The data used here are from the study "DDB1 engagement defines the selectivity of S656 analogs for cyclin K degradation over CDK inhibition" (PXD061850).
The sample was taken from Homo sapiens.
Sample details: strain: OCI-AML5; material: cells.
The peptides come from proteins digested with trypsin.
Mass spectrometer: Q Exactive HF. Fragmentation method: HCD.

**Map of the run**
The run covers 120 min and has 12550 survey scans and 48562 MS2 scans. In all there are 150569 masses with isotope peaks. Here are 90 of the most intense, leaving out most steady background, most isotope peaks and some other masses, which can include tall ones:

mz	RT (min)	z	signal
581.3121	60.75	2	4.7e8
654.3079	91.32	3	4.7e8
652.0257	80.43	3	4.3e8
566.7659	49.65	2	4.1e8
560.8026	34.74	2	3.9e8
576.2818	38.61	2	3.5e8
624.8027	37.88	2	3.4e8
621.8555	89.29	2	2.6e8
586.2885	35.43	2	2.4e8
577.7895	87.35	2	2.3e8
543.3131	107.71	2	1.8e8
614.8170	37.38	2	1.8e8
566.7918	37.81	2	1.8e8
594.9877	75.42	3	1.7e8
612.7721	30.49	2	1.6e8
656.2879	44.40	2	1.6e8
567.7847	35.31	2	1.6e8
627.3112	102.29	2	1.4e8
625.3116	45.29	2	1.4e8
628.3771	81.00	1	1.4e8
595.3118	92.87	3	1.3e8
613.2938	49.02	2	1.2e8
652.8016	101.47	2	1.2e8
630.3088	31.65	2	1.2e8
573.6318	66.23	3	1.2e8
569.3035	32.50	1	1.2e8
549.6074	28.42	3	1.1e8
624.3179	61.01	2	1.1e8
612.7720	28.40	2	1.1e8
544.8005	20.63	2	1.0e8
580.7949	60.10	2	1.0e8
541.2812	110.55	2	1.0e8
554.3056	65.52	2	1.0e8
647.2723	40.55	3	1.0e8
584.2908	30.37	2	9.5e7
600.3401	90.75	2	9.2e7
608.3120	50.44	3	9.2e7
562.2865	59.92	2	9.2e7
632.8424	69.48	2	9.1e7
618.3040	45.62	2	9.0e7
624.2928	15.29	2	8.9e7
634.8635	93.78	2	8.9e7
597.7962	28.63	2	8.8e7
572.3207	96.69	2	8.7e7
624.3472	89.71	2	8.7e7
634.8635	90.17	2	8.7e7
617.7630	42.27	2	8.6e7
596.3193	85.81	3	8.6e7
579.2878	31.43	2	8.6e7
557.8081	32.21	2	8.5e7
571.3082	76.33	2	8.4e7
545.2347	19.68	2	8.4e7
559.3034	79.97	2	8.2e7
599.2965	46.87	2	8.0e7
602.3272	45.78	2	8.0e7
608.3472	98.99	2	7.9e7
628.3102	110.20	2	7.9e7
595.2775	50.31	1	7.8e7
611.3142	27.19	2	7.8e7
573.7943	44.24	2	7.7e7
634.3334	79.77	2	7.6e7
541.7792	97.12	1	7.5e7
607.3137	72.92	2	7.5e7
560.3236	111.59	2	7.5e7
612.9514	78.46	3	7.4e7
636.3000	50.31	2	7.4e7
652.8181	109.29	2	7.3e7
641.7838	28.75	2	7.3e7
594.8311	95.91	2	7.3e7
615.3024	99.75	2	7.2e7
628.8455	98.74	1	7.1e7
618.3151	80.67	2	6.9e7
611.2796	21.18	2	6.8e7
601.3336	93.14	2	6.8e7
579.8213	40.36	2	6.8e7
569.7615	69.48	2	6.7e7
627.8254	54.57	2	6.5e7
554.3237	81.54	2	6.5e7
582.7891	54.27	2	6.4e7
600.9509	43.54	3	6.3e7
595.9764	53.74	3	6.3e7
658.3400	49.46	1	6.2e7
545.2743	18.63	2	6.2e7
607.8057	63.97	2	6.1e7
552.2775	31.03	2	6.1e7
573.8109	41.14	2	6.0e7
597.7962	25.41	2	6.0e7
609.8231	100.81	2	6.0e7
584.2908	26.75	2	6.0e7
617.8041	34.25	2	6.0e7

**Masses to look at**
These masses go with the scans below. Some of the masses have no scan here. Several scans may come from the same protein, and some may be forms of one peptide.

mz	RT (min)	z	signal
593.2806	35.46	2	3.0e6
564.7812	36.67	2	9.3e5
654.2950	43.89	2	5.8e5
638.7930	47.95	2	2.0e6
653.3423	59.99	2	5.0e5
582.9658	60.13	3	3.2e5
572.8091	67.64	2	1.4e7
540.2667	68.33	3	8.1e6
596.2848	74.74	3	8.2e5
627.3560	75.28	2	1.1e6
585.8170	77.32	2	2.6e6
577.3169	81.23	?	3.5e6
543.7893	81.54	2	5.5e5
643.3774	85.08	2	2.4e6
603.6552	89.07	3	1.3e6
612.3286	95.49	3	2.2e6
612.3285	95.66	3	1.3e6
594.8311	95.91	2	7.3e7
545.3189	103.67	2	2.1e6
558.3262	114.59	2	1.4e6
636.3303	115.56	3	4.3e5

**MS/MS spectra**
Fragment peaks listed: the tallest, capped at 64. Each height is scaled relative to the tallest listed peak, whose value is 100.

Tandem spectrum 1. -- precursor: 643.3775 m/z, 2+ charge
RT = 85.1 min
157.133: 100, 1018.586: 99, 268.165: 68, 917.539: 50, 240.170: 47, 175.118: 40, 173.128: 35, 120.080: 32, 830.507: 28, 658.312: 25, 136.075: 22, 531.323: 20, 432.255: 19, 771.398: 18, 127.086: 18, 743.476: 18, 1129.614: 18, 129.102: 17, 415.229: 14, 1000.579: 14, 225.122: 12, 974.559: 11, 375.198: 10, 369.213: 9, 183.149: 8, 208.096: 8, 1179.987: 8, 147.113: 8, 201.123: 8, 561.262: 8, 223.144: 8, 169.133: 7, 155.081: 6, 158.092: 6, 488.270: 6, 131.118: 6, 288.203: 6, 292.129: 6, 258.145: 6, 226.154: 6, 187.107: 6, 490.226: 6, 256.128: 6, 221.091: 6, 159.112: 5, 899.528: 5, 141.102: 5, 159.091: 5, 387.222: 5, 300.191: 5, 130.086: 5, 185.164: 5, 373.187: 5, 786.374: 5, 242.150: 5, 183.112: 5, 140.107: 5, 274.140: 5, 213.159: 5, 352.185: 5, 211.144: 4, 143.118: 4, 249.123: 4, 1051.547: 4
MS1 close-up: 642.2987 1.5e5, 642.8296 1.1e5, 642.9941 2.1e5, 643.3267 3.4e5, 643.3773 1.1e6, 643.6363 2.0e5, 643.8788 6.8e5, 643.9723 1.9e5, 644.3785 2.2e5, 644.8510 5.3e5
Candidate: (+26)-LQTSSVLVSGLR
Confidence: high
Ion assignments:
140.107,b1
158.092,y1-NH3
159.112,int(SV-CO)
175.118,y1
185.164,int(VL-CO)
187.107,int(SV)
213.159,int(VL)
240.170,a2
256.128,int(SSV-H2O)
258.145,int(SGL)
268.165,b2
274.140,int(SSV)
288.203,y2
300.191,int(SVL)
352.185,b3-NH3
369.213,b3
387.222,int(SSVL)
415.229,y4-NH3
432.255,y4
531.323,y5
743.476,y7
830.507,y8
899.528,y9-H2O
917.539,y9
1000.579,y10-H2O
1018.586,y10
1129.614,y11-NH3

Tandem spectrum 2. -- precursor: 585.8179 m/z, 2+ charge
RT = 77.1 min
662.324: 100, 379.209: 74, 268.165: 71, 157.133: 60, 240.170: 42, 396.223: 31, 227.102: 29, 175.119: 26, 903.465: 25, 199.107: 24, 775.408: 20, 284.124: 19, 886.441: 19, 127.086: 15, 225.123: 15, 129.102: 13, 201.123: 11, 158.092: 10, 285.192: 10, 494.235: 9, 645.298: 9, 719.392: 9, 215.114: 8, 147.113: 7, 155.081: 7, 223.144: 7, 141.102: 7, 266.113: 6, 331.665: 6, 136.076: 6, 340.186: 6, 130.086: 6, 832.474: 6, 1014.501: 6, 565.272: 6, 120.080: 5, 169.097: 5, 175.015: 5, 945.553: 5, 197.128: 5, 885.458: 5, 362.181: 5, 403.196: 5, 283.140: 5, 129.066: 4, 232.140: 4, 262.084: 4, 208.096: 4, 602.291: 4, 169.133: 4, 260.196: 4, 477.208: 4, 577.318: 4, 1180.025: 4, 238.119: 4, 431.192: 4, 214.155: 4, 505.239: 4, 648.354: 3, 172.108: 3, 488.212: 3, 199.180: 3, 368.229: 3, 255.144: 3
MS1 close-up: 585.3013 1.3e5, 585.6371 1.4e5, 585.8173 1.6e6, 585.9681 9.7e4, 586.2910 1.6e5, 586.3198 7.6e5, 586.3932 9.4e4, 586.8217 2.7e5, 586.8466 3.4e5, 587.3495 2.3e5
Candidate: (+26)-LQQLPADFGR
Confidence: high
Ion assignments:
120.080,immonium F
141.102,int(PA-CO)
158.092,y1-NH3
169.097,int(PA)
175.119,y1
215.114,y2-NH3
232.140,y2
240.170,a2
268.165,b2
283.140,y5^2
284.124,int(PAD)
331.665,y6^2
362.181,y3-NH3
368.229,a3
379.209,y3
396.223,b3
431.192,int(PADF)
477.208,y4-NH3
488.212,int(PADFG)
494.235,y4
565.272,y5
645.298,y6-NH3
662.324,y6
775.408,y7
885.458,y8-H2O
886.441,y8-NH3
903.465,y8
1014.501,y9-NH3

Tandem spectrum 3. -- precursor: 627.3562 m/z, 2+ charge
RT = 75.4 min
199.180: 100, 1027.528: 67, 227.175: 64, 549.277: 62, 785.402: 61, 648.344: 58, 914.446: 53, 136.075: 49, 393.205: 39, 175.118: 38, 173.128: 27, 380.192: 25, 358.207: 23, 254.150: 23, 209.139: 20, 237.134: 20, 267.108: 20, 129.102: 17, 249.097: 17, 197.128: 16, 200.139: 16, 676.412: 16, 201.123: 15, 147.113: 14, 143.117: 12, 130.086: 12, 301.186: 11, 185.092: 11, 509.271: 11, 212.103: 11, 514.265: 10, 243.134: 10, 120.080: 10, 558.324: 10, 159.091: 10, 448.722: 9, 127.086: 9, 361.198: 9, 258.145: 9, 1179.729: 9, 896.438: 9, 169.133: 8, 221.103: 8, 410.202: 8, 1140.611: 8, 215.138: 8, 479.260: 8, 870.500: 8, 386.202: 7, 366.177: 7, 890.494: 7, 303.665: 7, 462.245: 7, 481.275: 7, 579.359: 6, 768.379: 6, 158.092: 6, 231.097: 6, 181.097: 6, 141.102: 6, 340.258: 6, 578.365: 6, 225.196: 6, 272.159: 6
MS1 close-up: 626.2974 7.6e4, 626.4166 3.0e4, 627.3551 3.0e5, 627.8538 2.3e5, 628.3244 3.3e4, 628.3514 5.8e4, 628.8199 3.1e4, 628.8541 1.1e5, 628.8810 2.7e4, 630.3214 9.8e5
Candidate: IILEHVSTWR
Confidence: very high
Ion assignments:
158.092,y1-NH3
159.091,immonium W
175.118,y1
199.180,a2
209.139,int(HV-CO)
215.138,int(LE-CO)
227.175,b2
237.134,int(HV)
243.134,int(LE)
249.097,int(EH-H2O)
267.108,int(EH)
340.258,b3
361.198,y2
366.177,int(EHV)
380.192,int(LEH)
393.205,y6^2
448.722,y7-H2O^2
462.245,y3
479.260,int(LEHV)
514.265,y8^2
549.277,y4
648.344,y5
768.379,y6-NH3
785.402,y6
896.438,y7-H2O
914.446,y7
1027.528,y8
1140.611,y9

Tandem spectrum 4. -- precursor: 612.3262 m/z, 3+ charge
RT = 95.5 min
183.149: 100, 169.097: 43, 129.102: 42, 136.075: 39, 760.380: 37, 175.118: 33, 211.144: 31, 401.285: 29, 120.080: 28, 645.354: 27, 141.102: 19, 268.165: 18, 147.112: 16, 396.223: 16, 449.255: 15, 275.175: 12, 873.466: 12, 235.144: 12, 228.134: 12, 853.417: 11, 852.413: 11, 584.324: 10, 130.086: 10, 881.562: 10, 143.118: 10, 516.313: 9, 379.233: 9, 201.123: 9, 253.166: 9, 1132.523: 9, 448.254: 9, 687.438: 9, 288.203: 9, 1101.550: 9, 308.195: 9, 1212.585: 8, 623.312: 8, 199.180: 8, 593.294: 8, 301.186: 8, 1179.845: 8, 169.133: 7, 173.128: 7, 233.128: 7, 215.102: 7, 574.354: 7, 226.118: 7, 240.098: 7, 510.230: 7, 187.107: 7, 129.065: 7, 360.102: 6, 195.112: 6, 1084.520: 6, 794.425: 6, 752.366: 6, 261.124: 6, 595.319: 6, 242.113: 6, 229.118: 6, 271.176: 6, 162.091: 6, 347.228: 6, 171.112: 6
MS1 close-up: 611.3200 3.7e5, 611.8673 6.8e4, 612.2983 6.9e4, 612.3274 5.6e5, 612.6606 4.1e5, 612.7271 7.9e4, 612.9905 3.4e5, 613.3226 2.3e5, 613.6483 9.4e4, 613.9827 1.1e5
Candidate: (+26)-ALPAVQQNNLDEDLIR
Confidence: high
Ion assignments:
175.118,y1
183.149,a2
211.144,b2
268.165,int(PAV)
271.176,y2-NH3
288.203,y2
308.195,b3
360.102,int(DED)
379.233,b4
396.223,int(PAVQ)
401.285,y3
516.313,y4
645.354,y5
760.380,y6
873.466,y7
1084.520,y9-NH3
1101.550,y9
1212.585,y10-NH3

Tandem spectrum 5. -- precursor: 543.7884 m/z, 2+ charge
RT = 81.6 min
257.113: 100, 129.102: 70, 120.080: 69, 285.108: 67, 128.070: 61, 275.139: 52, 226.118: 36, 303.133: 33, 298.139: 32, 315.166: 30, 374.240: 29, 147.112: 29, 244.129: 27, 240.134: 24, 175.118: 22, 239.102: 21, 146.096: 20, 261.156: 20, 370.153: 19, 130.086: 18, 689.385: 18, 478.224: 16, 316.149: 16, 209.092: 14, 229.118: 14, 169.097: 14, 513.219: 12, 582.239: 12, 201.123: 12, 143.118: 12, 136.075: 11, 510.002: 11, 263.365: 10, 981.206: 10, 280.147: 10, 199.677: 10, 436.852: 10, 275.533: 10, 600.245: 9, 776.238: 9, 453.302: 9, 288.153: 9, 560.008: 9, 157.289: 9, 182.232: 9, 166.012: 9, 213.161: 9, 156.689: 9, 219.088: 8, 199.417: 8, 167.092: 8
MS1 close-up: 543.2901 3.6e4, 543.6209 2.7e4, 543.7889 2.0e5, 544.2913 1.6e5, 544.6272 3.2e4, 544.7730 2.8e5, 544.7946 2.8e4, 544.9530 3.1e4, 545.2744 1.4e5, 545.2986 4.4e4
Candidate: (+26)-EEIDSILNK
Confidence: high
Ion assignments:
128.070,a1
129.102,y1-H2O
130.086,y1-NH3
147.112,y1
244.129,y2-NH3
257.113,a2
261.156,y2
285.108,b2
298.139,int(IDS-H2O)
316.149,int(IDS)
374.240,y3
513.219,b4
582.239,b5-H2O
600.245,b5
689.385,y6

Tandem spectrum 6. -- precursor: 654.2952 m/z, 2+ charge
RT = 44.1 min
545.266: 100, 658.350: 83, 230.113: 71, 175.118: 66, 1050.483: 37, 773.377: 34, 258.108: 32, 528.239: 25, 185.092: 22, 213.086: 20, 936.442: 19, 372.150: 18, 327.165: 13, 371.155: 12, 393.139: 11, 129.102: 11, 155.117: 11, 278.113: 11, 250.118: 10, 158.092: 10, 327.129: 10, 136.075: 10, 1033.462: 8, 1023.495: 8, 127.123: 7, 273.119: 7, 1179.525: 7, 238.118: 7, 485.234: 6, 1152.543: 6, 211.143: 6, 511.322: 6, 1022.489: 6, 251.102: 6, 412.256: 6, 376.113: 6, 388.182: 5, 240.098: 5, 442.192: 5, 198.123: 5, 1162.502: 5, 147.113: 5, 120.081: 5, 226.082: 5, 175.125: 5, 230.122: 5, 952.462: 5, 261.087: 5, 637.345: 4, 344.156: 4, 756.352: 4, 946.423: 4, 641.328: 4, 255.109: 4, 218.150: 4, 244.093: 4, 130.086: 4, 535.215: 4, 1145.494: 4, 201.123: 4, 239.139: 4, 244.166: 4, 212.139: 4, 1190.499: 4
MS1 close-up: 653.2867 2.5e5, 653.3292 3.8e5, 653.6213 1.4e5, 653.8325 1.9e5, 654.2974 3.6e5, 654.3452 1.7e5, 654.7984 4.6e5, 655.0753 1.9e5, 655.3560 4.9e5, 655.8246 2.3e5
Candidate: (cam)-AENYDIPSADR
Confidence: high
Ion assignments:
136.075,immonium Y
158.092,y1-NH3
175.118,y1
185.092,int(PS)
211.143,int(IP)
226.082,int(EN-H2O)
230.113,a2
240.098,b2-H2O
244.093,int(EN)
250.118,int(NY-CO)
258.108,b2
273.119,y2-NH3
278.113,int(NY)
344.156,a3
371.155,int(PSAD)
372.150,b3
393.139,int(NYD)
528.239,y5-NH3
535.215,b4
545.266,y5
641.328,y6-NH3
658.350,y6
756.352,y7-NH3
773.377,y7
936.442,y8
1033.462,y9-NH3
1050.483,y9
1162.502,y10-NH3
1179.525,y10

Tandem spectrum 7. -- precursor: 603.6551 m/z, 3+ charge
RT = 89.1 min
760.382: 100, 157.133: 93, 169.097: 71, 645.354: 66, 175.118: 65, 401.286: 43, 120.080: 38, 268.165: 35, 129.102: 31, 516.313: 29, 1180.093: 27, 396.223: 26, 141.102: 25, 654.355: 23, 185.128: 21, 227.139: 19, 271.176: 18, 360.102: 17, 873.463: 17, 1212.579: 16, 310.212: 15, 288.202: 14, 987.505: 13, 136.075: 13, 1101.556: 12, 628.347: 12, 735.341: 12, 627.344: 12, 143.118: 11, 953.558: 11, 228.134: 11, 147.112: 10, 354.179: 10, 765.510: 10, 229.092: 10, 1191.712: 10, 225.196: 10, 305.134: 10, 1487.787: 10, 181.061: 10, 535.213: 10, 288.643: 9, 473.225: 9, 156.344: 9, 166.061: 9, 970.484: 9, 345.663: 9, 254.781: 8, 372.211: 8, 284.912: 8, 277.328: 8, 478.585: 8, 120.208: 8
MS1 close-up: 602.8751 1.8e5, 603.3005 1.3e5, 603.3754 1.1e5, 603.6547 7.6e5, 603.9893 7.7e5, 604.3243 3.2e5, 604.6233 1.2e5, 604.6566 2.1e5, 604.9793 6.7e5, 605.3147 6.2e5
Against scan 4, the neutral mass is about 26.01 Da lighter. Recurring here: scan 4's y1, y2, y3, y4, y5, y6, y7 and y9. Shifted by that mass: that scan's b2 to 185.128.
Candidate: ALPAVQQNNLDEDLIR
Confidence: very high
Ion assignments:
141.102,int(PA-CO)
157.133,a2
169.097,int(PA)
175.118,y1
185.128,b2
228.134,int(VQ)
229.092,int(NN)
268.165,int(PAV)
271.176,y2-NH3
288.202,y2
360.102,int(DED)
396.223,int(PAVQ)
401.286,y3
516.313,y4
627.344,y5-H2O
645.354,y5
760.382,y6
873.463,y7
970.484,y8-NH3
987.505,y8
1101.556,y9
1212.579,y10-NH3

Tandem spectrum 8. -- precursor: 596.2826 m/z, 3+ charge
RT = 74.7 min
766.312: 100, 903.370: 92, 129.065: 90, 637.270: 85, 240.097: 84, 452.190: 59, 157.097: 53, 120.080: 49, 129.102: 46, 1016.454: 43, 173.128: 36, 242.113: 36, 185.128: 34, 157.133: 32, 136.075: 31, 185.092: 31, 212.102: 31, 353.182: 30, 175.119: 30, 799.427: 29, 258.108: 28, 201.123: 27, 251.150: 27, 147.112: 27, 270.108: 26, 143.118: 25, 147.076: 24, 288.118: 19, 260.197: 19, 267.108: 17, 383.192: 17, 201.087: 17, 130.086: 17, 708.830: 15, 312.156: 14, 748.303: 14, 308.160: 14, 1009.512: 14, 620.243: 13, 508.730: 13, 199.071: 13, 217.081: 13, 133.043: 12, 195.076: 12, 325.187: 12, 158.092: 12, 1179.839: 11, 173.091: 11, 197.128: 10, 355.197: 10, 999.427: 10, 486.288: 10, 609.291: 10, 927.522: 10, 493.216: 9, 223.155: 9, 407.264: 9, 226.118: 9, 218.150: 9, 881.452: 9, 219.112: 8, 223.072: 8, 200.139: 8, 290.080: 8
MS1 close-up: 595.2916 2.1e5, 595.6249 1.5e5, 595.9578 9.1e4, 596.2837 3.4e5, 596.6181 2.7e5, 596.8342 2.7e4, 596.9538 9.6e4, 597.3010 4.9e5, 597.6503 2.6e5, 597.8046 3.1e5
Candidate: EQLAESILHEGSTGC(cam)R
Confidence: very high
Ion assignments:
133.043,immonium C(cam)
158.092,y1-NH3
175.119,y1
240.097,b2-H2O
258.108,b2
270.108,int(AES-H2O)
288.118,int(AES)
353.182,b3-H2O
452.190,y8^2
493.216,y4
508.730,y9^2
620.243,y6-NH3
637.270,y6
708.830,y13^2
748.303,y7-H2O
766.312,y7
903.370,y8
999.427,y9-NH3
1016.454,y9

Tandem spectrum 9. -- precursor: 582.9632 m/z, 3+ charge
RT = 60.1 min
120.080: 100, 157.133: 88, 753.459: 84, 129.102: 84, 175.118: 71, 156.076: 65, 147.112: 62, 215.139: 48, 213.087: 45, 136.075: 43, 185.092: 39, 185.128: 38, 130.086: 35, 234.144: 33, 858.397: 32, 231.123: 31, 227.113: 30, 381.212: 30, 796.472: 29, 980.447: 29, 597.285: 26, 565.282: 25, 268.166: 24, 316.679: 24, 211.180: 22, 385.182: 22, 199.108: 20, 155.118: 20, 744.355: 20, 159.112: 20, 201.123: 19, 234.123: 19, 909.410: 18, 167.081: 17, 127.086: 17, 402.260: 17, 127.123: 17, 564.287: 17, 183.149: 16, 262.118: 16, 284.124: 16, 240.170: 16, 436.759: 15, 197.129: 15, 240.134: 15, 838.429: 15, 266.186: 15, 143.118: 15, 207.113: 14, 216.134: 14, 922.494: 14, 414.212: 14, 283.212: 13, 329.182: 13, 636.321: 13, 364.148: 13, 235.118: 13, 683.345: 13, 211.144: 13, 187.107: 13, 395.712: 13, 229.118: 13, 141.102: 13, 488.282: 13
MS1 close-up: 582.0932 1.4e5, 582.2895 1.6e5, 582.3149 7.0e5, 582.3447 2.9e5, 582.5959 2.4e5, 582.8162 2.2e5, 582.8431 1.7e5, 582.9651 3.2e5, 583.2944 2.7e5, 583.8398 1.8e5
Candidate: (+26)-KKHPDASVNFSEFSK
Confidence: moderate
Ion assignments:
120.080,immonium F
127.123,a1
129.102,y1-H2O
130.086,y1-NH3
147.112,y1
155.118,b1
216.134,y2-H2O
234.144,y2
266.186,b2-NH3
283.212,b2
284.124,int(PDA)
316.679,b5^2
364.148,int(FSE)
381.212,y3
395.712,b7^2
402.260,b3-H2O
597.285,y5
744.355,y6
858.397,y7

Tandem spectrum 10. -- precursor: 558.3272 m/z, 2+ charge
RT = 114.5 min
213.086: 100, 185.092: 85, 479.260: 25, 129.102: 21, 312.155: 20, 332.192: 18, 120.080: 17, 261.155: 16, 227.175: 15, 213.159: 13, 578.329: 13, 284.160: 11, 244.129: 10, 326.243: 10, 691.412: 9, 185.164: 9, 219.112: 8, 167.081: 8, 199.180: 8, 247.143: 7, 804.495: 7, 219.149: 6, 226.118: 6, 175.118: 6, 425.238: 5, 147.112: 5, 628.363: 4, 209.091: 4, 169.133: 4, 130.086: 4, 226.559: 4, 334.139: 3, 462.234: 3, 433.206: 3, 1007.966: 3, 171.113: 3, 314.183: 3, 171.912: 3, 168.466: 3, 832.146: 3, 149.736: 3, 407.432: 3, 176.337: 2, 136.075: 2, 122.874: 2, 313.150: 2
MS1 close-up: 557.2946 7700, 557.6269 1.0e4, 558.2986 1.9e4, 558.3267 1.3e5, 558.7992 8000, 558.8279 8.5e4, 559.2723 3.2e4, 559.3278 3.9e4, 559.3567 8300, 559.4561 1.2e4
Candidate: (+26)-DAVLLVFANK
Confidence: high
Ion assignments:
120.080,immonium F
129.102,y1-H2O
130.086,y1-NH3
147.112,y1
171.113,int(AV)
185.092,a2
185.164,int(VL-CO)
199.180,int(LL-CO)
213.086,b2
213.159,int(VL)
219.112,int(FA)
219.149,int(VF-CO)
227.175,int(LL)
244.129,y2-NH3
247.143,int(VF)
261.155,y2
284.160,a3
312.155,b3
314.183,y3-H2O
326.243,int(VLL)
332.192,y3
425.238,b4
462.234,y4-NH3
479.260,y4
578.329,y5
691.412,y6
804.495,y7

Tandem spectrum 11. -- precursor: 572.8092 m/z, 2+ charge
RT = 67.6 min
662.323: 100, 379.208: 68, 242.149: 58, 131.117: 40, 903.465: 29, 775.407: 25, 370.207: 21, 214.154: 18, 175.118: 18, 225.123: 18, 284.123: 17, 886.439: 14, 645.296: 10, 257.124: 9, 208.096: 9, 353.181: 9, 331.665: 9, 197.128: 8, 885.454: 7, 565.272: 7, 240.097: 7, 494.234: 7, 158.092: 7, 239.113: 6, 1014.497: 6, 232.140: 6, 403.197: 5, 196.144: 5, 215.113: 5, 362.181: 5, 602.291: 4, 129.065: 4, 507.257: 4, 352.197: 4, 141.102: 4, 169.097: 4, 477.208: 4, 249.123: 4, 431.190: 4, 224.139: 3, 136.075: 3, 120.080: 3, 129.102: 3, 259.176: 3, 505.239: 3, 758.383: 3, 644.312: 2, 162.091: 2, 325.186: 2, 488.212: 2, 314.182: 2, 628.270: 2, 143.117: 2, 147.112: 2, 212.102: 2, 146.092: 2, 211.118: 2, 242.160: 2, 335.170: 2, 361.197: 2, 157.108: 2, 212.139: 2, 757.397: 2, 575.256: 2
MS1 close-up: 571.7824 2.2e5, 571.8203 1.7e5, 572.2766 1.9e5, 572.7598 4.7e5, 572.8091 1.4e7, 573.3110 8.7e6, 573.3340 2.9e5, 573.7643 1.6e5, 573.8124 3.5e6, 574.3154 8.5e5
Against scan 2, this peptide measures about 26.02 Da lighter. Recurring here: scan 2's y2, y3, y4, y5, y6, y6^2, y7 and y8. Moved by the same mass: that scan's b2 to 242.149, b3 to 370.207.
Candidate: LQQLPADFGR
Confidence: very high
Ion assignments:
120.080,immonium F
141.102,int(PA-CO)
157.108,y1-H2O
158.092,y1-NH3
169.097,int(PA)
175.118,y1
214.154,a2
215.113,y2-NH3
224.139,b2-H2O
225.123,b2-NH3
232.140,y2
242.149,b2
257.124,int(QQ)
284.123,int(PAD)
331.665,y6^2
352.197,b3-H2O
353.181,b3-NH3
361.197,y3-H2O
362.181,y3-NH3
370.207,b3
379.208,y3
431.190,int(PADF)
477.208,y4-NH3
488.212,int(PADFG)
494.234,y4
507.257,y9-H2O^2
565.272,y5
644.312,y6-H2O
645.296,y6-NH3
662.323,y6
757.397,y7-H2O
758.383,y7-NH3
775.407,y7
885.454,y8-H2O
886.439,y8-NH3
903.465,y8
1014.497,y9-NH3

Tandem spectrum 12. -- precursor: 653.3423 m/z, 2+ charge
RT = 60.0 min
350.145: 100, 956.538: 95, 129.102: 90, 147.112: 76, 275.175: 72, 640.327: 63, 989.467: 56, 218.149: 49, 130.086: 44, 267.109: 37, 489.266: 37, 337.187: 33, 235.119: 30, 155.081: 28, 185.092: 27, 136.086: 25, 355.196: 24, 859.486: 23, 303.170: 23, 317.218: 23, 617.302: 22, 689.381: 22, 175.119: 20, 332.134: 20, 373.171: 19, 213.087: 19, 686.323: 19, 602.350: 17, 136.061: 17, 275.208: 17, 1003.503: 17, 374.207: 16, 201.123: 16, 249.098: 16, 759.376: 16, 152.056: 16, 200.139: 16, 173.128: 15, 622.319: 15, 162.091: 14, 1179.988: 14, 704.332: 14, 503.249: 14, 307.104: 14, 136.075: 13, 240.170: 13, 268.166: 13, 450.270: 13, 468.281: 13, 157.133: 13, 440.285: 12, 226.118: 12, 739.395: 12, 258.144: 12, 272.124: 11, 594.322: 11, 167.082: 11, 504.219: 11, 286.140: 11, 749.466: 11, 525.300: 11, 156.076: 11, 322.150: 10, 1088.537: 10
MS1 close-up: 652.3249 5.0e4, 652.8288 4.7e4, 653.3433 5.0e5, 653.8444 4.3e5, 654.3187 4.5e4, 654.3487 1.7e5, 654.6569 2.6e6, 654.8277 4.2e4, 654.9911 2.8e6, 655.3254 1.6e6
Candidate: (+26)-GEHPGLSIGDVAK
Confidence: high
Ion assignments:
129.102,y1-H2O
130.086,y1-NH3
147.112,y1
155.081,int(PG)
185.092,a2
200.139,y2-H2O
201.123,y2-NH3
213.087,b2
218.149,y2
235.119,int(HP)
249.098,int(EH-H2O)
258.144,int(GLS)
267.109,int(EH)
268.166,int(PGL)
272.124,int(GDV)
286.140,int(IGD)
317.218,y3
322.150,a3
332.134,b3-H2O
350.145,b3
355.196,int(PGLS)
373.171,int(SIGD)
468.281,int(PGLSI)
489.266,y5
504.219,b5
525.300,int(PGLSIG)
602.350,y6
617.302,b6
686.323,b7-H2O
689.381,y7
704.332,b7
859.486,y9
956.538,y10
989.467,b10
1088.537,b11

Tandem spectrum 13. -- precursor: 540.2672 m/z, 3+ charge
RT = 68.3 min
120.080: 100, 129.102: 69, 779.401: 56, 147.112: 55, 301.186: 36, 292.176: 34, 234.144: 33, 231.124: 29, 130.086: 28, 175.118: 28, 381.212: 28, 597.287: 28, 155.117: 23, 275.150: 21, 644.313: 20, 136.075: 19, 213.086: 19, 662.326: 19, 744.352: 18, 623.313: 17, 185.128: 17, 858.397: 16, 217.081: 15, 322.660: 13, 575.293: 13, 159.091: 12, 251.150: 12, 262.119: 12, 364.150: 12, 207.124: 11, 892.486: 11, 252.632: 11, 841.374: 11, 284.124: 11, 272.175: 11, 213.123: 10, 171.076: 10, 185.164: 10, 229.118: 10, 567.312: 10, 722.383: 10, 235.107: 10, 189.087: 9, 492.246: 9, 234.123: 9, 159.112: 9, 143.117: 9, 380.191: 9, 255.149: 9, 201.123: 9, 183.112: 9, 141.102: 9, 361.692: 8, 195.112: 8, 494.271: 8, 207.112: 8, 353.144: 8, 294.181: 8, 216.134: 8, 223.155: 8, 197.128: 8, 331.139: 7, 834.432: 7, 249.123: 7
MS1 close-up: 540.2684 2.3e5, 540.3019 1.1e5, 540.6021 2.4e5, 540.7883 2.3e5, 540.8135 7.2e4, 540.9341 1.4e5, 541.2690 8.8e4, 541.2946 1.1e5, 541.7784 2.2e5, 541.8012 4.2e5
Candidate: (+26)-KHPDASVNFSEFSK
Confidence: high
Ion assignments:
120.080,immonium F
129.102,y1-H2O
130.086,y1-NH3
147.112,y1
155.117,b1
189.087,int(SE-CO)
207.112,int(FS-CO)
213.086,int(PD)
216.134,y2-H2O
217.081,int(SE)
234.123,int(NF-CO)
234.144,y2
235.107,int(FS)
252.632,b4^2
262.119,int(NF)
275.150,b2-NH3
284.124,int(PDA)
292.176,b2
322.660,b6-H2O^2
364.150,int(FSE)
381.212,y3
492.246,y4-H2O
575.293,b5
597.287,y5
644.313,b6-H2O
662.326,b6
744.352,y6
841.374,y7-NH3
858.397,y7

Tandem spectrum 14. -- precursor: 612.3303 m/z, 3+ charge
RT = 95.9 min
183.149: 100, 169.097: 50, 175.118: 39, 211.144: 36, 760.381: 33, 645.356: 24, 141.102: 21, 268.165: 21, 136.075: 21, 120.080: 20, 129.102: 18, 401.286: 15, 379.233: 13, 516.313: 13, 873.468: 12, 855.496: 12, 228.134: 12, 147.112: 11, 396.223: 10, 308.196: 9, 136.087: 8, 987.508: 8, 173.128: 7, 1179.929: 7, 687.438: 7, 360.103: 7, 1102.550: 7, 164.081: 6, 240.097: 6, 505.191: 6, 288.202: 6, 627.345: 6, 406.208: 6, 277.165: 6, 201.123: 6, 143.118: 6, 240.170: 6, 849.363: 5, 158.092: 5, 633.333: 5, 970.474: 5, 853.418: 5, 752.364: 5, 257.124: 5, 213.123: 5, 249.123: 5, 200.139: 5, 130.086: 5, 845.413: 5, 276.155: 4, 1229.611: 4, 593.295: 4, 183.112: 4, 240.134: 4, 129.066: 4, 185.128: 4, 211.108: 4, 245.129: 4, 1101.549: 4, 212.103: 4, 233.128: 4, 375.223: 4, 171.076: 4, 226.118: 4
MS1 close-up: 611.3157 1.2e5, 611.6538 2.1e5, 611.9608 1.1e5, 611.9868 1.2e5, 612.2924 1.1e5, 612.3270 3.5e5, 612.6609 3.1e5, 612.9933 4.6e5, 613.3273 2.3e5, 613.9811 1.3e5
Same precursor as scan 4 and at about the same time. Recurring here: scan 4's y1, y2, y3, y4, y5, y6, y7 and y9.
Candidate: (+26)-ALPAVQQNNLDEDLIR
Confidence: high
Ion assignments:
141.102,int(PA-CO)
158.092,y1-NH3
169.097,int(PA)
175.118,y1
183.149,a2
200.139,int(VQ-CO)
211.144,b2
228.134,int(VQ)
257.124,int(QQ)
268.165,int(PAV)
288.202,y2
308.196,b3
360.103,int(DED)
379.233,b4
396.223,int(PAVQ)
401.286,y3
516.313,y4
627.345,y5-H2O
645.356,y5
760.381,y6
873.468,y7
970.474,y8-NH3
987.508,y8
1101.549,y9
1229.611,y10

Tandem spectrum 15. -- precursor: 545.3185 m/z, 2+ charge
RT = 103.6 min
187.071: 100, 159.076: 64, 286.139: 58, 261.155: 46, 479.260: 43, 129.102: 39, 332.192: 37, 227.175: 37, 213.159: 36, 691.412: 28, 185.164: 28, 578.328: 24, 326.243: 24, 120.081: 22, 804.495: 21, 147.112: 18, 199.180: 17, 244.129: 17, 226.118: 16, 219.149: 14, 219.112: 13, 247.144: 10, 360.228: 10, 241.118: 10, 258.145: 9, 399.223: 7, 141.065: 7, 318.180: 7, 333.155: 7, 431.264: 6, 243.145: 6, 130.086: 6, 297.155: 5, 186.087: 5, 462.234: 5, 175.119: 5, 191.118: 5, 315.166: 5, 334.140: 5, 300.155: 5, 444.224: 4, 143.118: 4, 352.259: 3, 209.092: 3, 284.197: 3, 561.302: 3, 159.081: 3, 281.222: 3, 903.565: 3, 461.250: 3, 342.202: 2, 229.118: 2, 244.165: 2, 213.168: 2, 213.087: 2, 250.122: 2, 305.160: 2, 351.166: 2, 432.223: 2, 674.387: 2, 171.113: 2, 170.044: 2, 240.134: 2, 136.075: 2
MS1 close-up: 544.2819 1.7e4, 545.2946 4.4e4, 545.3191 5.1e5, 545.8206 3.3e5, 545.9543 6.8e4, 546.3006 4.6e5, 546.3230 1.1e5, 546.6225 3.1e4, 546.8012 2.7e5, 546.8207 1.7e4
Compared with scan 10, the neutral mass is about 26.02 Da lighter. The peaks in common include that scan's y1, y2, y3, y4, y5, y6 and y7. Shifted by that mass: that scan's b2 to 187.071, b3 to 286.139, b4 to 399.223.
Candidate: DAVLLVFANK
Confidence: very high
Ion assignments:
120.081,immonium F
129.102,y1-H2O
130.086,y1-NH3
143.118,int(AV-CO)
147.112,y1
159.076,a2
171.113,int(AV)
185.164,int(VL-CO)
186.087,int(AN)
187.071,b2
191.118,int(FA-CO)
199.180,int(LL-CO)
213.159,int(VL)
219.112,int(FA)
219.149,int(VF-CO)
227.175,int(LL)
243.145,y2-H2O
244.129,y2-NH3
247.144,int(VF)
258.145,a3
261.155,y2
284.197,int(AVL)
286.139,b3
315.166,y3-NH3
318.180,int(VFA)
326.243,int(VLL)
332.192,y3
333.155,int(FAN)
360.228,int(LVF)
399.223,b4
431.264,int(LVFA)
432.223,int(VFAN)
461.250,y4-H2O
462.234,y4-NH3
479.260,y4
561.302,y5-NH3
578.328,y5
674.387,y6-NH3
691.412,y6
804.495,y7
903.565,y8

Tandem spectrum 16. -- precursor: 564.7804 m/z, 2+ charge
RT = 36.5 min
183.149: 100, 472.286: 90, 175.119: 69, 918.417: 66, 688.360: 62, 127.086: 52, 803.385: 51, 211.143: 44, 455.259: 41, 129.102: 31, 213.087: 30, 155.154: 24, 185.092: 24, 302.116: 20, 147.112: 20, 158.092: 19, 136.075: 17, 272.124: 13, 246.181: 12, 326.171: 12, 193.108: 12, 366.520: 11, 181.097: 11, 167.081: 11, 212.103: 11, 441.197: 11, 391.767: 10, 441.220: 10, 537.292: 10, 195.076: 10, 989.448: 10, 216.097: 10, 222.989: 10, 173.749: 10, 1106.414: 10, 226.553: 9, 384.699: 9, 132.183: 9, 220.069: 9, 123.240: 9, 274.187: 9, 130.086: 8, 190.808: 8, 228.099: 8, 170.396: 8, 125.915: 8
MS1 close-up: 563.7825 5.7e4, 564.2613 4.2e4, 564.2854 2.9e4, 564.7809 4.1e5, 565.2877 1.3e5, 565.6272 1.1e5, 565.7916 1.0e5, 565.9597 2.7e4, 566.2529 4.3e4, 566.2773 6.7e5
Candidate: (+26)-LADDSEPTVR
Confidence: high
Ion assignments:
158.092,y1-NH3
175.119,y1
183.149,a2
211.143,b2
274.187,y2
326.171,b3
441.197,b4
455.259,y4-NH3
472.286,y4
688.360,y6
803.385,y7
918.417,y8
989.448,y9

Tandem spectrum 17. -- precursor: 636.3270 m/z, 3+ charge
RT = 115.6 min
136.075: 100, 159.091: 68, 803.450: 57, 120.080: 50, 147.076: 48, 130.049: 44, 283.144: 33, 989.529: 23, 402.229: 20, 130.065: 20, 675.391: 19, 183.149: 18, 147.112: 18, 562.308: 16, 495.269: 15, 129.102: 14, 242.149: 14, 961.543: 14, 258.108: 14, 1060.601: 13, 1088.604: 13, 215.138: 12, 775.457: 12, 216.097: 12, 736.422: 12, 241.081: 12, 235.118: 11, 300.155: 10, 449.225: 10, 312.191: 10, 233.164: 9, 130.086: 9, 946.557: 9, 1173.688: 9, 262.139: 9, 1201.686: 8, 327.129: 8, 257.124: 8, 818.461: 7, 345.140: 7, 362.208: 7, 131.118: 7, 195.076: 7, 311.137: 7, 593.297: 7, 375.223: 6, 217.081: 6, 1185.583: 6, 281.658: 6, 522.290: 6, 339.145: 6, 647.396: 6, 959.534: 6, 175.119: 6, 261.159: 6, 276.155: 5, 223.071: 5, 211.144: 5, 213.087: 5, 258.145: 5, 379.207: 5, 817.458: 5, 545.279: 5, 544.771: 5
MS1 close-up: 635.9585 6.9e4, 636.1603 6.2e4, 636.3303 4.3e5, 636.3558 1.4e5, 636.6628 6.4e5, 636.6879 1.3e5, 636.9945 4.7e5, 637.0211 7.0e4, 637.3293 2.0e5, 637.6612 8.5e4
Candidate: (+26)-RHEILQWVLQTDSQQ
Confidence: high
Ion assignments:
130.049,y1-NH3
147.076,y1
159.091,immonium W
257.124,y2-H2O
258.108,y2-NH3
281.658,b4^2
345.140,y3-NH3
402.229,b6^2
449.225,b3
495.269,b7^2
545.279,b4-NH3
562.308,b4
647.396,a5
675.391,b5
775.457,a6
803.450,b6
989.529,b7
1060.601,a8
1088.604,b8
1173.688,a9
1201.686,b9

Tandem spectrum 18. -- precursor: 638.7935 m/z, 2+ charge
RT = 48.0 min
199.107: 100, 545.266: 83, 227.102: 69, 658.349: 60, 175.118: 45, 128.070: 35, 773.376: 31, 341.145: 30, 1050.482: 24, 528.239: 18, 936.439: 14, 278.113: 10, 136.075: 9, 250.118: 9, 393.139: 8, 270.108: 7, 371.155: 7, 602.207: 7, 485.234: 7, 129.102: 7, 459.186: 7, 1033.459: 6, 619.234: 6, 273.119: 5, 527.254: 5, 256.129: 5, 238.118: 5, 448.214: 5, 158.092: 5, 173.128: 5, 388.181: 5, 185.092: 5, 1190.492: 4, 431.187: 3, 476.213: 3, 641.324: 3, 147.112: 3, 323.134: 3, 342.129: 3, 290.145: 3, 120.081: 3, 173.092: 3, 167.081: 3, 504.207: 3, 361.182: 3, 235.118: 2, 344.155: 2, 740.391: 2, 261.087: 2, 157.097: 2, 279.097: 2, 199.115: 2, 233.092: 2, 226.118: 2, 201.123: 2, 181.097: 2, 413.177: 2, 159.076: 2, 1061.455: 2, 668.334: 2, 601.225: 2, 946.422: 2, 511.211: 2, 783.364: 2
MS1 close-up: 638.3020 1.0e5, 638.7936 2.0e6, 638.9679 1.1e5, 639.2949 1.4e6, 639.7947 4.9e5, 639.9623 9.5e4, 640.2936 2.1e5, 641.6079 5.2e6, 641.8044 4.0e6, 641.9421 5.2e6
Relative to scan 6, this peptide measures about 31.00 Da lighter. Shared peaks include that scan's y1, y5, y6, y7, y8 and y9. Shifted by that mass: that scan's b2 to 227.102, b3 to 341.145, b4 to 504.207.
Candidate: (+26)-AENYDIPSADR
Confidence: high
Ion assignments:
136.075,immonium Y
157.097,int(PS-CO)
158.092,y1-NH3
159.076,int(SA)
167.081,int(PS-H2O)
175.118,y1
185.092,int(PS)
199.107,a2
227.102,b2
238.118,int(PSA-H2O)
250.118,int(NY-CO)
256.129,int(PSA)
273.119,y2-NH3
278.113,int(NY)
279.097,int(YD)
290.145,y2
323.134,b3-H2O
341.145,b3
344.155,y3-NH3
361.182,y3
371.155,int(PSAD)
393.139,int(NYD)
431.187,y4-NH3
448.214,y4
476.213,a4
504.207,b4
527.254,y5-H2O
528.239,y5-NH3
545.266,y5
601.225,b5-H2O
602.207,b5-NH3
619.234,b5
641.324,y6-NH3
658.349,y6
773.376,y7
936.439,y8
1033.459,y9-NH3
1050.482,y9

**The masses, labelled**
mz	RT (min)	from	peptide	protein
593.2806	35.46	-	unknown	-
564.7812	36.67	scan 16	(+26)-LADDSEPTVR	PPP4R1
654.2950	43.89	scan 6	(cam)-AENYDIPSADR	UBA1
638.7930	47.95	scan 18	(+26)-AENYDIPSADR	UBA1
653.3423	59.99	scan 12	(+26)-GEHPGLSIGDVAK	HMGB1 (or a close relative)
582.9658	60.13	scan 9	(+26)-KKHPDASVNFSEFSK (uncertain)	HMGB1, if the peptide is right
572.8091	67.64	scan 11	LQQLPADFGR	LRRC59
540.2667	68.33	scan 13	(+26)-KHPDASVNFSEFSK	HMGB1
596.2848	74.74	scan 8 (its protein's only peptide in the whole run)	EQLAESILHEGSTGC(cam)R	XPO6 (rests on one peptide)
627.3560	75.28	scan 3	IILEHVSTWR	COMMD9
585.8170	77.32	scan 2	(+26)-LQQLPADFGR	LRRC59
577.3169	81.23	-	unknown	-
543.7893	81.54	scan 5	(+26)-EEIDSILNK	SMS
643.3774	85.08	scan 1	(+26)-LQTSSVLVSGLR	UBA1
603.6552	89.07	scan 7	ALPAVQQNNLDEDLIR	UBA1
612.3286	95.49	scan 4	(+26)-ALPAVQQNNLDEDLIR	UBA1
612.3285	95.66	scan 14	(+26)-ALPAVQQNNLDEDLIR	UBA1
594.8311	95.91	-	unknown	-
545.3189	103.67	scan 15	DAVLLVFANK	ARF1 (or a close relative)
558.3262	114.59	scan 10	(+26)-DAVLLVFANK	ARF1 (or a close relative)
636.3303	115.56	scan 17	(+26)-RHEILQWVLQTDSQQ	LRRC59

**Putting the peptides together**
- Scans 1, 4, 6, 7, 14 and 18: 3 peptides of Ubiquitin-like modifier-activating enzyme 1 (UBA1, P22314). These scans cover residues 70-81, 369-384 and 870-880 of its 1058 residues.
- Scans 2, 11 and 17: 2 peptides of Leucine-rich repeat-containing protein 59 (LRRC59, Q96AG4). These scans cover residues 74-83 and 293-307 of its 307 residues.
- Scans 12 and 13: 2 peptides of High mobility group protein B1 (HMGB1, P09429). These scans cover residues 30-43 and 115-127 of its 215 residues. 1 of the peptides could also come from a close relative. Scan 9 may belong here too.